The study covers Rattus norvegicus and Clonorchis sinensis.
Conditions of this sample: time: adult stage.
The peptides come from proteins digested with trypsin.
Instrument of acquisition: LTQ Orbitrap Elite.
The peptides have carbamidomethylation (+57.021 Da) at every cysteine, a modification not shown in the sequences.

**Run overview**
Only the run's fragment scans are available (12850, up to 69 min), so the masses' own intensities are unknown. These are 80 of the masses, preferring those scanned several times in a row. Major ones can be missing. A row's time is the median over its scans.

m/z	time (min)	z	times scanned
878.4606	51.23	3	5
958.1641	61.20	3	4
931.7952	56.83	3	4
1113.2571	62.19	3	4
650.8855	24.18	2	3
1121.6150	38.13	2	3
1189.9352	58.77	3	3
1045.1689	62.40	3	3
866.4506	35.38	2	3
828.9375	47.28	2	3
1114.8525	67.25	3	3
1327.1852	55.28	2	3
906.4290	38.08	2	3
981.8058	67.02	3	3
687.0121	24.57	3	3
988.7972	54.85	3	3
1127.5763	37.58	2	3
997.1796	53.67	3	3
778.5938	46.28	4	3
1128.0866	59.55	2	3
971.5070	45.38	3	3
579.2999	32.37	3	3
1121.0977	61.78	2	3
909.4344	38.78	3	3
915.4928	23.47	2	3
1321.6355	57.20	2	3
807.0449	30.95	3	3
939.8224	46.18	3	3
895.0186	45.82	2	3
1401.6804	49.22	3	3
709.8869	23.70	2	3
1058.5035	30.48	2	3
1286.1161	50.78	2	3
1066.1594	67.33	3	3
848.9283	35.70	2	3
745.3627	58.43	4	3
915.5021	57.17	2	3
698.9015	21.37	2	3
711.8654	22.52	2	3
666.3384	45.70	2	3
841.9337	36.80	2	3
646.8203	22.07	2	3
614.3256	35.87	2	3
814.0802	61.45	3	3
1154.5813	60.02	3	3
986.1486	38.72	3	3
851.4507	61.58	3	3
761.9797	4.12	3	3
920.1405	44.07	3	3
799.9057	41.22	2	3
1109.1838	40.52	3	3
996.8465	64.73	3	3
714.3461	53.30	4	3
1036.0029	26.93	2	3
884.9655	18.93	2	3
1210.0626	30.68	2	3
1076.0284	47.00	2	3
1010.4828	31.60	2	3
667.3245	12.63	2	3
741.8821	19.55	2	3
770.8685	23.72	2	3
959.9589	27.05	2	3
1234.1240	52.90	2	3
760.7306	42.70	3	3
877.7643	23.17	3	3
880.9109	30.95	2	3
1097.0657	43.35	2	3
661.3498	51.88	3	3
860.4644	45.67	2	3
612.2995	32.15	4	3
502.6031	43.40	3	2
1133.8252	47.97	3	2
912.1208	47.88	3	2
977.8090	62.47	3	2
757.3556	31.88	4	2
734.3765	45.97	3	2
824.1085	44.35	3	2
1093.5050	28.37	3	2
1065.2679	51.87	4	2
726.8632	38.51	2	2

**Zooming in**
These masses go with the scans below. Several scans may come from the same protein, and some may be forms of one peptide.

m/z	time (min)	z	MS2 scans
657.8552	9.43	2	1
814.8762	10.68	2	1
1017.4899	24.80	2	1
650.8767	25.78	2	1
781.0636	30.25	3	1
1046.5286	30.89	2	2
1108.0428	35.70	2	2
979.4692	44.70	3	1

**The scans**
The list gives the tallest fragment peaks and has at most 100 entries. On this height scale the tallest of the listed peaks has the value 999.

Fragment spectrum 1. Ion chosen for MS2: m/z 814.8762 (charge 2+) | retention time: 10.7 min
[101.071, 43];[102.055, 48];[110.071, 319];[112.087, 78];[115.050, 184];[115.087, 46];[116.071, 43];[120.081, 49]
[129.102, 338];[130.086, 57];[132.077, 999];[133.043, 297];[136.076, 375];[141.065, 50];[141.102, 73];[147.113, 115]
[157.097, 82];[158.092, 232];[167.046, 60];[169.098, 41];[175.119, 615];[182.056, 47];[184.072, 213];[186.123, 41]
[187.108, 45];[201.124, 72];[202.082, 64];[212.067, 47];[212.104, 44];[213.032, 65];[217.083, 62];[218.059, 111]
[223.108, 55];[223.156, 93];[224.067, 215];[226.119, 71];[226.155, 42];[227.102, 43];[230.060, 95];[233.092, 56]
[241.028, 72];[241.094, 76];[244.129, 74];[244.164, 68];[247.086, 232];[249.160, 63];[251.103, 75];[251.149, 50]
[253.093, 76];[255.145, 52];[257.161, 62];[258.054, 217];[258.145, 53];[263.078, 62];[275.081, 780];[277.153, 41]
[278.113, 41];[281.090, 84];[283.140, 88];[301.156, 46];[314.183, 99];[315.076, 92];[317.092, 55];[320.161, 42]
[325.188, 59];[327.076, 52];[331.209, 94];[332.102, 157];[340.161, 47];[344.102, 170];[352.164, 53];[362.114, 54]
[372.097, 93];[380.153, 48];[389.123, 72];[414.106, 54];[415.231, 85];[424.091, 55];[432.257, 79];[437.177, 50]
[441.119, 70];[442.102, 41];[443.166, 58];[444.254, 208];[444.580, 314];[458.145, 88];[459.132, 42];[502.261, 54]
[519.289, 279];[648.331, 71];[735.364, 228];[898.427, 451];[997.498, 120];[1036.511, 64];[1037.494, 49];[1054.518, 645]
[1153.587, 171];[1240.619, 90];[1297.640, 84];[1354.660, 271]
Likeliest peptide: NCGGSVGVYSESTGVR
P(correct): 0.99
Competing matches: none found
Fragment ions:
ion	m/z
E immonium	102.055
R-NH3 immonium	112.087
int(GG)	115.050
int(VG-CO)	129.102
C(cam) immonium	133.043
Y immonium	136.076
int(VG)	157.097
y(1)-NH3	158.092
int(SV-H2O)	169.098
y(1)	175.119
int(GGS-H2O)	184.072
int(SV)	187.108
int(GGS)	202.082
int(SE)	217.083
int(CG)	218.059
int(YS-CO)	223.108
int(GSV-H2O)	226.119
int(YS-H2O)	233.092
int(GSV)	244.129
a(2)	247.086
int(YS)	251.103
y(2)-NH3	257.161
b(2)-NH3	258.054
int(TGV)	258.145
b(2)	275.081
y(3)-NH3	314.183
b(3)-NH3	315.076
int(GVY)	320.161
y(3)	331.209
b(3)	332.102
int(CGGS)	362.114
b(4)-NH3	372.097
b(4)	389.123
y(4)-NH3	415.231
y(4)	432.257
b(5)-H2O	458.145
b(5)-NH3	459.132
y(5)-NH3	502.261
y(5)	519.289
y(6)	648.331
y(7)	735.364
y(8)	898.427
y(9)	997.498
y(10)-H2O	1036.511
y(10)-NH3	1037.494
y(10)	1054.518
y(11)	1153.587
y(12)	1240.619
y(13)	1297.640
y(14)	1354.660

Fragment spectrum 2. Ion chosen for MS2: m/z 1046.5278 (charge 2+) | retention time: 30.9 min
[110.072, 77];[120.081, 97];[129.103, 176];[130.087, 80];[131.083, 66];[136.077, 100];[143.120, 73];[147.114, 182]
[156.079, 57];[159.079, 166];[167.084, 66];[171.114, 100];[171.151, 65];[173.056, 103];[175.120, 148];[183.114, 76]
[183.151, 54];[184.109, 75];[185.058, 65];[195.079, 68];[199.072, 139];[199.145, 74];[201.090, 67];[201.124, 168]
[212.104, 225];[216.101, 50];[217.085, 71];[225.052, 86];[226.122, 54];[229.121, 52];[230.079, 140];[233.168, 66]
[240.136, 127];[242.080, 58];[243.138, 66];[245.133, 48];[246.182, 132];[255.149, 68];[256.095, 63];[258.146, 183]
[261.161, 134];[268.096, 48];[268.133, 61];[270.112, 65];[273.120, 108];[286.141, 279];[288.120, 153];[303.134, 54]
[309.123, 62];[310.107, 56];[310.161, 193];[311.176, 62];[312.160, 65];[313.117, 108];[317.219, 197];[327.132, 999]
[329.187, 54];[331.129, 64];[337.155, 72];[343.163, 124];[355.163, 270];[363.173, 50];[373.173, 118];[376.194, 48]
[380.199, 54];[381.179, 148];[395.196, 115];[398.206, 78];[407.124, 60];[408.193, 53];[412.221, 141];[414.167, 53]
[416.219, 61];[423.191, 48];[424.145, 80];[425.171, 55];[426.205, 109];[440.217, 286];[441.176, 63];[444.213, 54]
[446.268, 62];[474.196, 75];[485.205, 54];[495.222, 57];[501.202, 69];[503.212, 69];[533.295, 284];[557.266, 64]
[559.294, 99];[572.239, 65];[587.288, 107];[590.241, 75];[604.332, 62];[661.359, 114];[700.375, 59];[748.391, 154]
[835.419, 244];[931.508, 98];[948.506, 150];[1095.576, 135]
Likeliest peptide: DGLSANPNDIFLSSGASEAVK
P(correct): 0.99
Competing matches: none found
Fragment ions:
ion	m/z
F immonium	120.081
y(1)-H2O	129.103
y(1)-NH3	130.087
y(1)	147.114
b(2)	173.056
int(SGA)	216.101
y(2)	246.182
a(3)	258.146
b(3)-H2O	268.133
int(ASE-H2O)	270.112
int(SAN)	273.120
b(3)	286.141
int(ASE)	288.120
int(SSGA)	303.134
y(3)	317.219
int(PND)	327.132
int(NDI)	343.163
b(4)-H2O	355.163
b(4)	373.173
a(5)	416.219
b(5)-H2O	426.205
int(PNDI)	440.217
int(NPND)	441.176
b(5)	444.213
y(4)	446.268
y(5)	533.295
int(PNDIF)	587.288
y(6)	604.332
y(7)	661.359
int(PNDIFL)	700.375
y(8)	748.391
y(9)	835.419
y(10)	948.506
y(11)	1095.576

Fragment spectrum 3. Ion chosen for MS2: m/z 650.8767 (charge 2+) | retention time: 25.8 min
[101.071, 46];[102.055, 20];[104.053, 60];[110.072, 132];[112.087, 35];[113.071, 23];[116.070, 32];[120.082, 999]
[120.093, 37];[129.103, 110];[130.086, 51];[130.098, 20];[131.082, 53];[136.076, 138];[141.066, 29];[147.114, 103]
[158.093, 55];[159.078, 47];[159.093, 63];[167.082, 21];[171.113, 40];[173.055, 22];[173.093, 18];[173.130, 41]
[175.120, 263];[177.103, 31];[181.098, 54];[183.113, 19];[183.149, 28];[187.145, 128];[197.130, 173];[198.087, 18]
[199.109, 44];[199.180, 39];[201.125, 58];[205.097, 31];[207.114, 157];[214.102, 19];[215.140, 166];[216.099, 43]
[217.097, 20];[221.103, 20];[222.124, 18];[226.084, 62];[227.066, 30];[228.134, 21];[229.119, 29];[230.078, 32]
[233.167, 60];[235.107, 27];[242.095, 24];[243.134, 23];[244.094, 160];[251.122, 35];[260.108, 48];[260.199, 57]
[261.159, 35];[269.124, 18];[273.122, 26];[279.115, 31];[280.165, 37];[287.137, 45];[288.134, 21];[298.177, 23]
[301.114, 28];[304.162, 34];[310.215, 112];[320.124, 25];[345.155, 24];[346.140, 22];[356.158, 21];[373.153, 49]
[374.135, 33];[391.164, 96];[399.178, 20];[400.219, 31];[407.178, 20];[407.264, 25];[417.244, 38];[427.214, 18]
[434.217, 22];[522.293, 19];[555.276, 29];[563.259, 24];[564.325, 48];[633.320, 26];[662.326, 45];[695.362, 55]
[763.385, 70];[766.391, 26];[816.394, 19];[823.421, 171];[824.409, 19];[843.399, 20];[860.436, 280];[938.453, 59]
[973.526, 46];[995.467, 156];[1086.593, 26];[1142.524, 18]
Likeliest peptide: ITILPTVEQMR
P(correct): 0.99
Competing matches: none found
Fragment ions:
ion	m/z
Q immonium	101.071
E immonium	102.055
M immonium	104.053
R-NH3 immonium	112.087
y(1)-NH3	158.093
y(1)	175.120
a(2)	187.145
b(2)-H2O	197.130
b(2)	215.140
int(PTV-H2O)	280.165
int(PTV)	298.177
b(3)-H2O	310.215
y(3)	434.217
y(4)	563.259
y(5)	662.326
y(6)	763.385
y(7)-NH3	843.399
y(7)	860.436
y(8)	973.526
y(9)	1086.593
Likely interfering peptide: ASFGDGAMFIER, 2+, precursor 650.81. Ions: b(2) 159.078, y(2) 304.162, y(5) 695.362, y(6) 766.391, y(7) 823.421, y(9) 995.467

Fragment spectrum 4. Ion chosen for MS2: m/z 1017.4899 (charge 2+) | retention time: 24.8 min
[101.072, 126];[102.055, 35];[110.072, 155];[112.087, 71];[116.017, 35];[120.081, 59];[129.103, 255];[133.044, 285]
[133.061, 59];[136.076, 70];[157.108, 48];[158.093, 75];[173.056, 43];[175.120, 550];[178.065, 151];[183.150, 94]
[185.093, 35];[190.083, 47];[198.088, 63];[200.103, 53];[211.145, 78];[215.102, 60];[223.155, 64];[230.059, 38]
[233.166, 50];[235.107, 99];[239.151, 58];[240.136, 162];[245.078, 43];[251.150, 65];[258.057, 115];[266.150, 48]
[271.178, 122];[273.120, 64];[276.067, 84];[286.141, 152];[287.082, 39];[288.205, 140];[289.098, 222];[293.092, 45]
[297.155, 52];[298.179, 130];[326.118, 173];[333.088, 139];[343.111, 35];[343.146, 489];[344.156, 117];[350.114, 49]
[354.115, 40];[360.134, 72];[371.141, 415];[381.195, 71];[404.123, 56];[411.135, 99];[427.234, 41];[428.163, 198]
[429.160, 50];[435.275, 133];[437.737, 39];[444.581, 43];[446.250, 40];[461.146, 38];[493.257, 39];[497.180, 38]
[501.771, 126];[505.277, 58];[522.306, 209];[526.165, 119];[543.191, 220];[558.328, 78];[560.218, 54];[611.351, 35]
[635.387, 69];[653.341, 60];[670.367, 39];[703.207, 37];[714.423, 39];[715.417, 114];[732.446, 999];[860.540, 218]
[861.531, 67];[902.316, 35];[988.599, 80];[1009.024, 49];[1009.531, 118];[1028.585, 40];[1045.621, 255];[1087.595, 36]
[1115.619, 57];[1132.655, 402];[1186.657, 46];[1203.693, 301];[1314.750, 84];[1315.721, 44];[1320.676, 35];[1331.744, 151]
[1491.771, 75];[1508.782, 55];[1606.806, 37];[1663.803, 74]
Likeliest peptide: CN[Ammonia-loss]IGDCQASGQKPISFIR
P(correct): 0.75
Competing matches: none found
Fragment ions:
ion	m/z
Q immonium	101.072
R-NH3 immonium	112.087
F immonium	120.081
a(1)	133.044
y(1)-H2O	157.108
y(1)-NH3	158.093
int(GD)	173.056
y(1)	175.120
int(PI-CO)	183.150
int(QA)	200.103
int(PI)	211.145
a(2)	230.059
b(2)	258.057
y(2)-NH3	271.178
int(SGQ)	273.120
int(DC)	276.067
int(IGD)	286.141
y(2)	288.205
int(CQ)	289.098
int(PIS)	298.179
int(GDC)	333.088
a(3)	343.146
int(QASG)	344.156
b(3)-NH3	354.115
int(CQA)	360.134
b(3)	371.141
int(DCQ)	404.123
b(4)-NH3	411.135
b(4)	428.163
y(3)	435.275
int(GDCQ)	461.146
y(4)-NH3	505.277
y(4)	522.306
b(5)-NH3	526.165
b(5)	543.191
int(PISFI)	558.328
y(5)	635.387
y(6)-H2O	714.423
y(6)-NH3	715.417
y(6)	732.446
y(7)	860.540
b(8)	902.316
y(8)	988.599
y(9)-NH3	1028.585
y(9)	1045.621
y(10)-NH3	1115.619
y(10)	1132.655
y(11)-NH3	1186.657
y(11)	1203.693
y(12)	1331.744
y(13)	1491.771
y(14)	1606.806

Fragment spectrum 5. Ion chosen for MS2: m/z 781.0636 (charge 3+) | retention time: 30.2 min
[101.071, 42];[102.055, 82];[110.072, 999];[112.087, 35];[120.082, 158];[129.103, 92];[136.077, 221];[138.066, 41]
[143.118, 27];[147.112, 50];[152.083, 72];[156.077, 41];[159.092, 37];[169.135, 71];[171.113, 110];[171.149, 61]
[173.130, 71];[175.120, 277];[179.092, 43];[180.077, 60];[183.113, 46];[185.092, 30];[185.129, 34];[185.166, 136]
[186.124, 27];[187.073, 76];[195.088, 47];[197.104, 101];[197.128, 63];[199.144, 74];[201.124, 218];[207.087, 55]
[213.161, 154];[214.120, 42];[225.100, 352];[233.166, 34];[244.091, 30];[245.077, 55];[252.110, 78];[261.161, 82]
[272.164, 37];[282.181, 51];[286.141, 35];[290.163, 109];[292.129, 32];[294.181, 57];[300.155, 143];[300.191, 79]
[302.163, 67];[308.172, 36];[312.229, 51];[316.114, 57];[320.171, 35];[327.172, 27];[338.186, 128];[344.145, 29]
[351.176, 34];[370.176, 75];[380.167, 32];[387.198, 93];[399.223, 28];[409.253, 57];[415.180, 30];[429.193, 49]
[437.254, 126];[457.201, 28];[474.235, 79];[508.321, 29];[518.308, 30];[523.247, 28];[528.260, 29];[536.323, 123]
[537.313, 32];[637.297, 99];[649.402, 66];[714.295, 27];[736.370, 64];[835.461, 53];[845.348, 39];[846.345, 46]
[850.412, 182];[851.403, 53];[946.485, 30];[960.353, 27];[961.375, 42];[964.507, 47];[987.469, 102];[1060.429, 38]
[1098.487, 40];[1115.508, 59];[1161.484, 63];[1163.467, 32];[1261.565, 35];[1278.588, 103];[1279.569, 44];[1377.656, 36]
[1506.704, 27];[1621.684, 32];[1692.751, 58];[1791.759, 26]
Likeliest peptide: HSLVVLADEVYQHNVYSPDR
P(correct): 0.99
Competing matches: none found
Fragment ions:
ion	m/z
Q immonium	101.071
E immonium	102.055
H immonium	110.072
R-NH3 immonium	112.087
Y immonium	136.077
int(VV-CO)	171.149
int(SL-CO)	173.130
y(1)	175.120
int(SL-H2O)	183.113
int(SP)	185.092
int(LA)	185.129
int(LV-CO)	185.166
int(NV-CO)	186.124
int(AD)	187.073
a(2)	197.104
int(VV)	199.144
int(SL)	201.124
b(2)-H2O	207.087
int(LV)	213.161
int(NV)	214.120
b(2)	225.100
int(DE)	245.077
int(HN)	252.110
int(SLV-H2O)	282.181
int(YQ)	292.129
int(LAD)	300.155
int(SLV)	300.191
int(LVV)	312.229
int(ADE)	316.114
b(3)-H2O	320.171
b(3)	338.186
int(DEV)	344.145
int(HNV)	351.176
y(3)-NH3	370.176
int(QHN)	380.167
y(3)	387.198
int(VLAD)	399.223
int(YQH)	429.193
b(4)	437.254
y(4)-NH3	457.201
y(4)	474.235
b(5)-H2O	518.308
int(VYQH)	528.260
b(5)	536.323
y(5)	637.297
b(6)	649.402
y(6)	736.370
b(8)	835.461
y(7)	850.412
b(9)-H2O	946.485
b(9)	964.507
y(8)	987.469
y(9)-NH3	1098.487
y(9)	1115.508
y(10)-NH3	1261.565
y(10)	1278.588
y(11)	1377.656
y(12)	1506.704
y(14)	1692.751

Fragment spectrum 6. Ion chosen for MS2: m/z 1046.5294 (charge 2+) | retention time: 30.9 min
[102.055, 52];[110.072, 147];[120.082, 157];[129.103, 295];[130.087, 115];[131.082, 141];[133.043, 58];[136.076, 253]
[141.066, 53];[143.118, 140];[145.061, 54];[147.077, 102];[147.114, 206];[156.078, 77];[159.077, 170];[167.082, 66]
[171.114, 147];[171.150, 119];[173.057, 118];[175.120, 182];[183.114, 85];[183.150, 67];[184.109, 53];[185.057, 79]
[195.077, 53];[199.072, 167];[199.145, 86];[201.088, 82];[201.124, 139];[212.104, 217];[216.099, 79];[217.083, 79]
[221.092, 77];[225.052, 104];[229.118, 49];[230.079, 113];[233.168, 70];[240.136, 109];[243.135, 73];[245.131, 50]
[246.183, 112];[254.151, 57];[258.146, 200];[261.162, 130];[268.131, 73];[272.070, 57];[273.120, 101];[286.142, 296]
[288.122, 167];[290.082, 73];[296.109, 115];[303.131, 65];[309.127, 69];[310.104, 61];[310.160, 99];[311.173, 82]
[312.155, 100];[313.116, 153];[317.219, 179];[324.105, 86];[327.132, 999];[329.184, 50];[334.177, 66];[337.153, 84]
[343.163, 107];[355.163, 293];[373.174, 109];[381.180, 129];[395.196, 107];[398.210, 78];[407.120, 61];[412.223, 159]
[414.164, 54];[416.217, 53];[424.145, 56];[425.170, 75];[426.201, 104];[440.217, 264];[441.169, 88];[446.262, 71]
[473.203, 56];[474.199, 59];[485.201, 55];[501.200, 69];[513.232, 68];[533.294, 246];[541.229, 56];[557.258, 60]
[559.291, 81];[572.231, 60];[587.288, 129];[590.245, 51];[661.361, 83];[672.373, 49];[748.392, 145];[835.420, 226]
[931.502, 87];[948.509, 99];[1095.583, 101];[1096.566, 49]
Same precursor as scan 2 and at about the same time. Shared peaks include scan 2's y(3), y(4), y(5), y(7), y(8), y(9), y(10) and y(11).
Likeliest peptide: DGLSANPNDIFLSSGASEAVK
P(correct): 0.99
Competing matches: none found
Fragment ions:
ion	m/z
E immonium	102.055
F immonium	120.082
y(1)-H2O	129.103
y(1)-NH3	130.087
a(2)	145.061
y(1)	147.114
b(2)	173.057
int(SGA)	216.099
y(2)	246.183
a(3)	258.146
b(3)-H2O	268.131
int(SAN)	273.120
b(3)	286.142
int(ASE)	288.122
int(SSGA)	303.131
y(3)	317.219
int(PND)	327.132
int(GLSA)	329.184
int(NDI)	343.163
b(4)-H2O	355.163
b(4)	373.174
b(5)-H2O	426.201
int(PNDI)	440.217
y(4)	446.262
y(5)	533.294
b(6)-NH3	541.229
int(PNDIF)	587.288
y(7)	661.361
y(8)	748.392
y(9)	835.420
y(10)	948.509
y(11)	1095.583

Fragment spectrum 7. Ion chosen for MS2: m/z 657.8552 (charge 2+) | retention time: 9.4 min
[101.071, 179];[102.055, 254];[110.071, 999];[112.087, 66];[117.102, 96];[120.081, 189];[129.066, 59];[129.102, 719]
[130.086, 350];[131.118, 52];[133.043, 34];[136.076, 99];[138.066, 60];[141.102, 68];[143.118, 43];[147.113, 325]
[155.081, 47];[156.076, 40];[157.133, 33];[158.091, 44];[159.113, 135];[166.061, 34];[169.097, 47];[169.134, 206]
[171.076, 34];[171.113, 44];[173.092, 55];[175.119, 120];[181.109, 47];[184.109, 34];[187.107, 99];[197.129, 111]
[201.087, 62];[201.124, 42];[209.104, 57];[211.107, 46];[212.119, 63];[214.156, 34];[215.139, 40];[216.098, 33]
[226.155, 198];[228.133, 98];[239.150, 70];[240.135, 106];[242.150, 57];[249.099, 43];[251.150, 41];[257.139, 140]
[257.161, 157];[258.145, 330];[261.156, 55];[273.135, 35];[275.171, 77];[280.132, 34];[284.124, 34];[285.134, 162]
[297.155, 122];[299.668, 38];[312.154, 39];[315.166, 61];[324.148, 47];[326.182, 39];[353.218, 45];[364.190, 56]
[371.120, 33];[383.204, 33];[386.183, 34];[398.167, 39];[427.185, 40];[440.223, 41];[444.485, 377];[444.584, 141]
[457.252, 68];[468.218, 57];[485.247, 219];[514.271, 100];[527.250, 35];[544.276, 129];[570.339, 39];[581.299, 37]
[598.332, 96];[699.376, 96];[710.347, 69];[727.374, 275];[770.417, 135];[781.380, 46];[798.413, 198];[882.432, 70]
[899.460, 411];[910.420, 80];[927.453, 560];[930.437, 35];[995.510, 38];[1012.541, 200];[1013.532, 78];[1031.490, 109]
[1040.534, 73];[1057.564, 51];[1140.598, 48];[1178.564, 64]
Likeliest peptide: RAQEIEAELQK
P(correct): 0.99
Competing matches: none found
Fragment ions:
ion	m/z
Q immonium	101.071
E immonium	102.055
R-NH3 immonium	112.087
y(1)-H2O	129.102
y(1)-NH3	130.086
y(1)	147.113
y(2)-H2O	257.161
y(2)-NH3	258.145
y(2)	275.171
b(5) 2+	299.668
b(6) 2+	364.190
a(4)	457.252
b(4)-NH3	468.218
b(4)	485.247
a(5)	570.339
b(5)-NH3	581.299
b(5)	598.332
y(6)-H2O	699.376
b(6)-NH3	710.347
b(6)	727.374
a(7)	770.417
b(7)-NH3	781.380
b(7)	798.413
a(8)	899.460
b(8)-NH3	910.420
b(8)	927.453
a(9)	1012.541
b(9)	1040.534
y(10)-H2O	1140.598

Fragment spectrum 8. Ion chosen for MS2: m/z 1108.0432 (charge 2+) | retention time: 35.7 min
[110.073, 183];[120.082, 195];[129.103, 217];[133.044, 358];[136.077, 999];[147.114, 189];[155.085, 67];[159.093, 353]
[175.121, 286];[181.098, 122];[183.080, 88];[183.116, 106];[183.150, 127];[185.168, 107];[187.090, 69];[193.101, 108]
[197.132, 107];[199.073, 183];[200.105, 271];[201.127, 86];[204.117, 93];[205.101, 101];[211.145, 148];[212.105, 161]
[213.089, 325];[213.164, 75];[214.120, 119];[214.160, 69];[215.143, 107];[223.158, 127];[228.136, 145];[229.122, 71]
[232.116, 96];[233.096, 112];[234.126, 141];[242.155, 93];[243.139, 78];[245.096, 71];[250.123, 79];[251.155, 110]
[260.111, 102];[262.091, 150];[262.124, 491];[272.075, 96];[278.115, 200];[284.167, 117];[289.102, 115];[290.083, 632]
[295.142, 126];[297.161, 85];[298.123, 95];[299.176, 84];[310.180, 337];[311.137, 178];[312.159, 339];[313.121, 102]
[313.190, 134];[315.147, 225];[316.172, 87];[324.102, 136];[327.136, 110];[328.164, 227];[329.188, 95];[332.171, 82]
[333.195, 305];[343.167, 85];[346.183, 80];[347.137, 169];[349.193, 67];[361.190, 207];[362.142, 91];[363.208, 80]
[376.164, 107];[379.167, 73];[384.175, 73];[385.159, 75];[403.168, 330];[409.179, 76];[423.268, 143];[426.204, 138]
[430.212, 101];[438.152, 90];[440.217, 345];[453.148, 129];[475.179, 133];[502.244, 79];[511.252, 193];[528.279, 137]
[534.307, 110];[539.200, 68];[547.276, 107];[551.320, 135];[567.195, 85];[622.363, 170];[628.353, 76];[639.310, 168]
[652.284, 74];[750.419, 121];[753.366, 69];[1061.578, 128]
Likeliest peptide: GGYCELVNFNPDVQAQLYK
P(correct): 0.99
Competing matches: none found
Fragment ions:
ion	m/z
F immonium	120.082
y(1)-H2O	129.103
C(cam) immonium	133.044
Y immonium	136.077
y(1)	147.114
a(3)	250.123
b(3)-H2O	260.111
b(3)	278.115
y(2)	310.180
y(3)	423.268
b(4)	438.152
y(4)-NH3	534.307
a(5)	539.200
y(4)	551.320
b(5)	567.195
y(5)	622.363
y(6)	750.419
y(9)	1061.578

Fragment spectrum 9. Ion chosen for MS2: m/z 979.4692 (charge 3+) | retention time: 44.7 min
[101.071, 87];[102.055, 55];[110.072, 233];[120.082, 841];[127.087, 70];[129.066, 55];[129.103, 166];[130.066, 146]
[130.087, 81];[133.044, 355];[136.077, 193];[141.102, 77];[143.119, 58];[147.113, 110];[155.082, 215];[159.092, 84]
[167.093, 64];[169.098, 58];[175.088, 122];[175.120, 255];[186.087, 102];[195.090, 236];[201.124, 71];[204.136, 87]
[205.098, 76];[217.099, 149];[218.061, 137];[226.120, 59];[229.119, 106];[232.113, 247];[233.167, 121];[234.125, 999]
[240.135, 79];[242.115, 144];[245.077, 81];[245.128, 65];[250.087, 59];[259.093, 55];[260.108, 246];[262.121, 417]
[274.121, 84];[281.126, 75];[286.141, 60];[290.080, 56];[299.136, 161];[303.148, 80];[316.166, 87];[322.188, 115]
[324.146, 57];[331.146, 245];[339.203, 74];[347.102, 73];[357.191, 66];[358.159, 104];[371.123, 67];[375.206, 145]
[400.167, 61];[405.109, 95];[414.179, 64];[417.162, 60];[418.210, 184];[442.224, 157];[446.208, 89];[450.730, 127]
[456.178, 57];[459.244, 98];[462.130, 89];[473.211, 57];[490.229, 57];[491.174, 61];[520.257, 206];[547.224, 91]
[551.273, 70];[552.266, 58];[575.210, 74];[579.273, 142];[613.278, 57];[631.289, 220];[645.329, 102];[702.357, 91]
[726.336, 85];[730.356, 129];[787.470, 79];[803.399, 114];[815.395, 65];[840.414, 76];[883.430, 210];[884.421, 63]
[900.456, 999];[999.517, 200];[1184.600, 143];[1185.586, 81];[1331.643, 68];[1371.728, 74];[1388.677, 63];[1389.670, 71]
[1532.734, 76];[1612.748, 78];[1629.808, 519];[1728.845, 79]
Likeliest peptide: NFLDECGICVVPGSGFGQVPGTWHFR
P(correct): 0.99
Competing matches: none found
Fragment ions:
ion	m/z
Q immonium	101.071
E immonium	102.055
H immonium	110.072
F immonium	120.082
int(PG-CO)	127.087
C(cam) immonium	133.044
int(PG)	155.082
W immonium	159.092
y(1)	175.120
int(GQ)	186.087
int(LD-CO)	201.124
int(GF)	205.098
int(CG)	218.061
int(LD)	229.119
int(CV-CO)	232.113
a(2)	234.125
int(PGS)	242.115
int(DE)	245.077
int(CV)	260.108
b(2)	262.121
int(IC)	274.121
int(EC)	290.080
int(PGSG)	299.136
y(2)	322.188
int(WH)	324.146
int(CGI)	331.146
int(ECG)	347.102
b(3)-H2O	357.191
int(LDE)	358.159
b(3)	375.206
int(DEC)	405.109
y(3)-NH3	442.224
y(7) 2+	450.730
y(3)	459.244
int(DECG)	462.130
b(4)-NH3	473.211
b(4)	490.229
int(CGIC)	491.174
int(PGTWH)	579.273
y(4)	645.329
int(PGTWHF)	726.336
y(6)	803.399
y(15) 2+	815.395
y(7)-NH3	883.430
y(7)	900.456
y(8)	999.517
y(10)	1184.600
y(11)	1331.643
y(12)	1388.677
y(12) M+1	1389.670
y(14)	1532.734
y(15)-NH3	1612.748
y(15)	1629.808
y(16)	1728.845

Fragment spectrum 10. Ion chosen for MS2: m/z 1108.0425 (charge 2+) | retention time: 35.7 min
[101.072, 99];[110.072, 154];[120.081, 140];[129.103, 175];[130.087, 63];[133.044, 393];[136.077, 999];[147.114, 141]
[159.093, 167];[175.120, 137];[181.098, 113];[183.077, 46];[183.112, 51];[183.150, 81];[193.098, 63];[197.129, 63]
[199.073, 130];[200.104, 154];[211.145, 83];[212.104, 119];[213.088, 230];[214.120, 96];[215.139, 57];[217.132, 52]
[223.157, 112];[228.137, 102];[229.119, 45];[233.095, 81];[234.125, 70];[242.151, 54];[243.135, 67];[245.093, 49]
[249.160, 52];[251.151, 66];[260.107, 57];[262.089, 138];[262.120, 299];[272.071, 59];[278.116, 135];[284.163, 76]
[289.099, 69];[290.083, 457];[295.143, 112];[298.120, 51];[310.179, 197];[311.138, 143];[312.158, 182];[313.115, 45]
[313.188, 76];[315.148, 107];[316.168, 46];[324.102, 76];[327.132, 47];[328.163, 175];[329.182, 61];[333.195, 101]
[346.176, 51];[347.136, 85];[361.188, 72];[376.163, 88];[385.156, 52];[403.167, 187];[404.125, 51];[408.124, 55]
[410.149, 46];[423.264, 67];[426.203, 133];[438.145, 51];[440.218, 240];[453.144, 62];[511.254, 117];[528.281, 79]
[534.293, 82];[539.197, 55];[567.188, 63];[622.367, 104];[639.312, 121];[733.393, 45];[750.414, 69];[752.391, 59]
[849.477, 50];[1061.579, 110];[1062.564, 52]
The same precursor as scan 8 and at about the same time. Recurring here: scan 8's b(4), b(5), y(1), y(2), y(3), y(5), y(6) and y(9).
Likeliest peptide: GGYCELVNFNPDVQAQLYK
P(correct): 0.99
Competing matches: none found
Fragment ions:
ion	m/z
Q immonium	101.072
F immonium	120.081
y(1)-H2O	129.103
y(1)-NH3	130.087
C(cam) immonium	133.044
Y immonium	136.077
y(1)	147.114
b(3)-H2O	260.107
b(3)	278.116
y(2)	310.179
int(PDV)	312.158
int(AQL)	313.188
int(NPD)	327.132
int(QAQ)	328.163
int(VNF)	361.188
int(NFN)	376.163
int(CEL-H2O)	385.156
int(CEL)	403.167
a(4)	410.149
y(3)	423.264
int(NPDV)	426.203
b(4)	438.145
int(PDVQ)	440.218
int(YCE)	453.144
int(PDVQA)	511.254
y(4)-NH3	534.293
a(5)	539.197
b(5)	567.188
y(5)	622.367
int(PDVQAQ)	639.312
y(6)-NH3	733.393
y(6)	750.414
y(7)	849.477
y(9)	1061.579

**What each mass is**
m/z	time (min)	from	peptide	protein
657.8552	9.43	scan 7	RAQEIEAELQK	alanine transaminase (A0A419QHT4)
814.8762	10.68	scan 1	NCGGSVGVYSESTGVR	alanine transaminase (A0A419QHT4)
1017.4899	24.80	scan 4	CN[Ammonia-loss]IGDCQASGQKPISFIR (uncertain)	alanine transaminase (A0A419QHT4), if the peptide is right
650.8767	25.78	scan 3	ITILPTVEQMR	alanine transaminase (A0A419QHT4)
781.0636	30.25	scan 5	HSLVVLADEVYQHNVYSPDR	alanine transaminase (A0A419QHT4)
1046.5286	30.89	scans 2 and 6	DGLSANPNDIFLSSGASEAVK	alanine transaminase (A0A419QHT4)
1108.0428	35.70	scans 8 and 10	GGYCELVNFNPDVQAQLYK	alanine transaminase (A0A419QHT4)
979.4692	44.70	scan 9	NFLDECGICVVPGSGFGQVPGTWHFR	alanine transaminase (A0A419QHT4)

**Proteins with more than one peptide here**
- Scans 1, 2, 3, 5, 6, 7, 8, 9 and 10: 7 peptides of alanine transaminase (CSKR_101049, A0A419QHT4). These scans cover residues 47-57, 117-132, 146-166, 267-286, 326-344 and 444-480 of its 498 residues. Scan 4 may belong here too.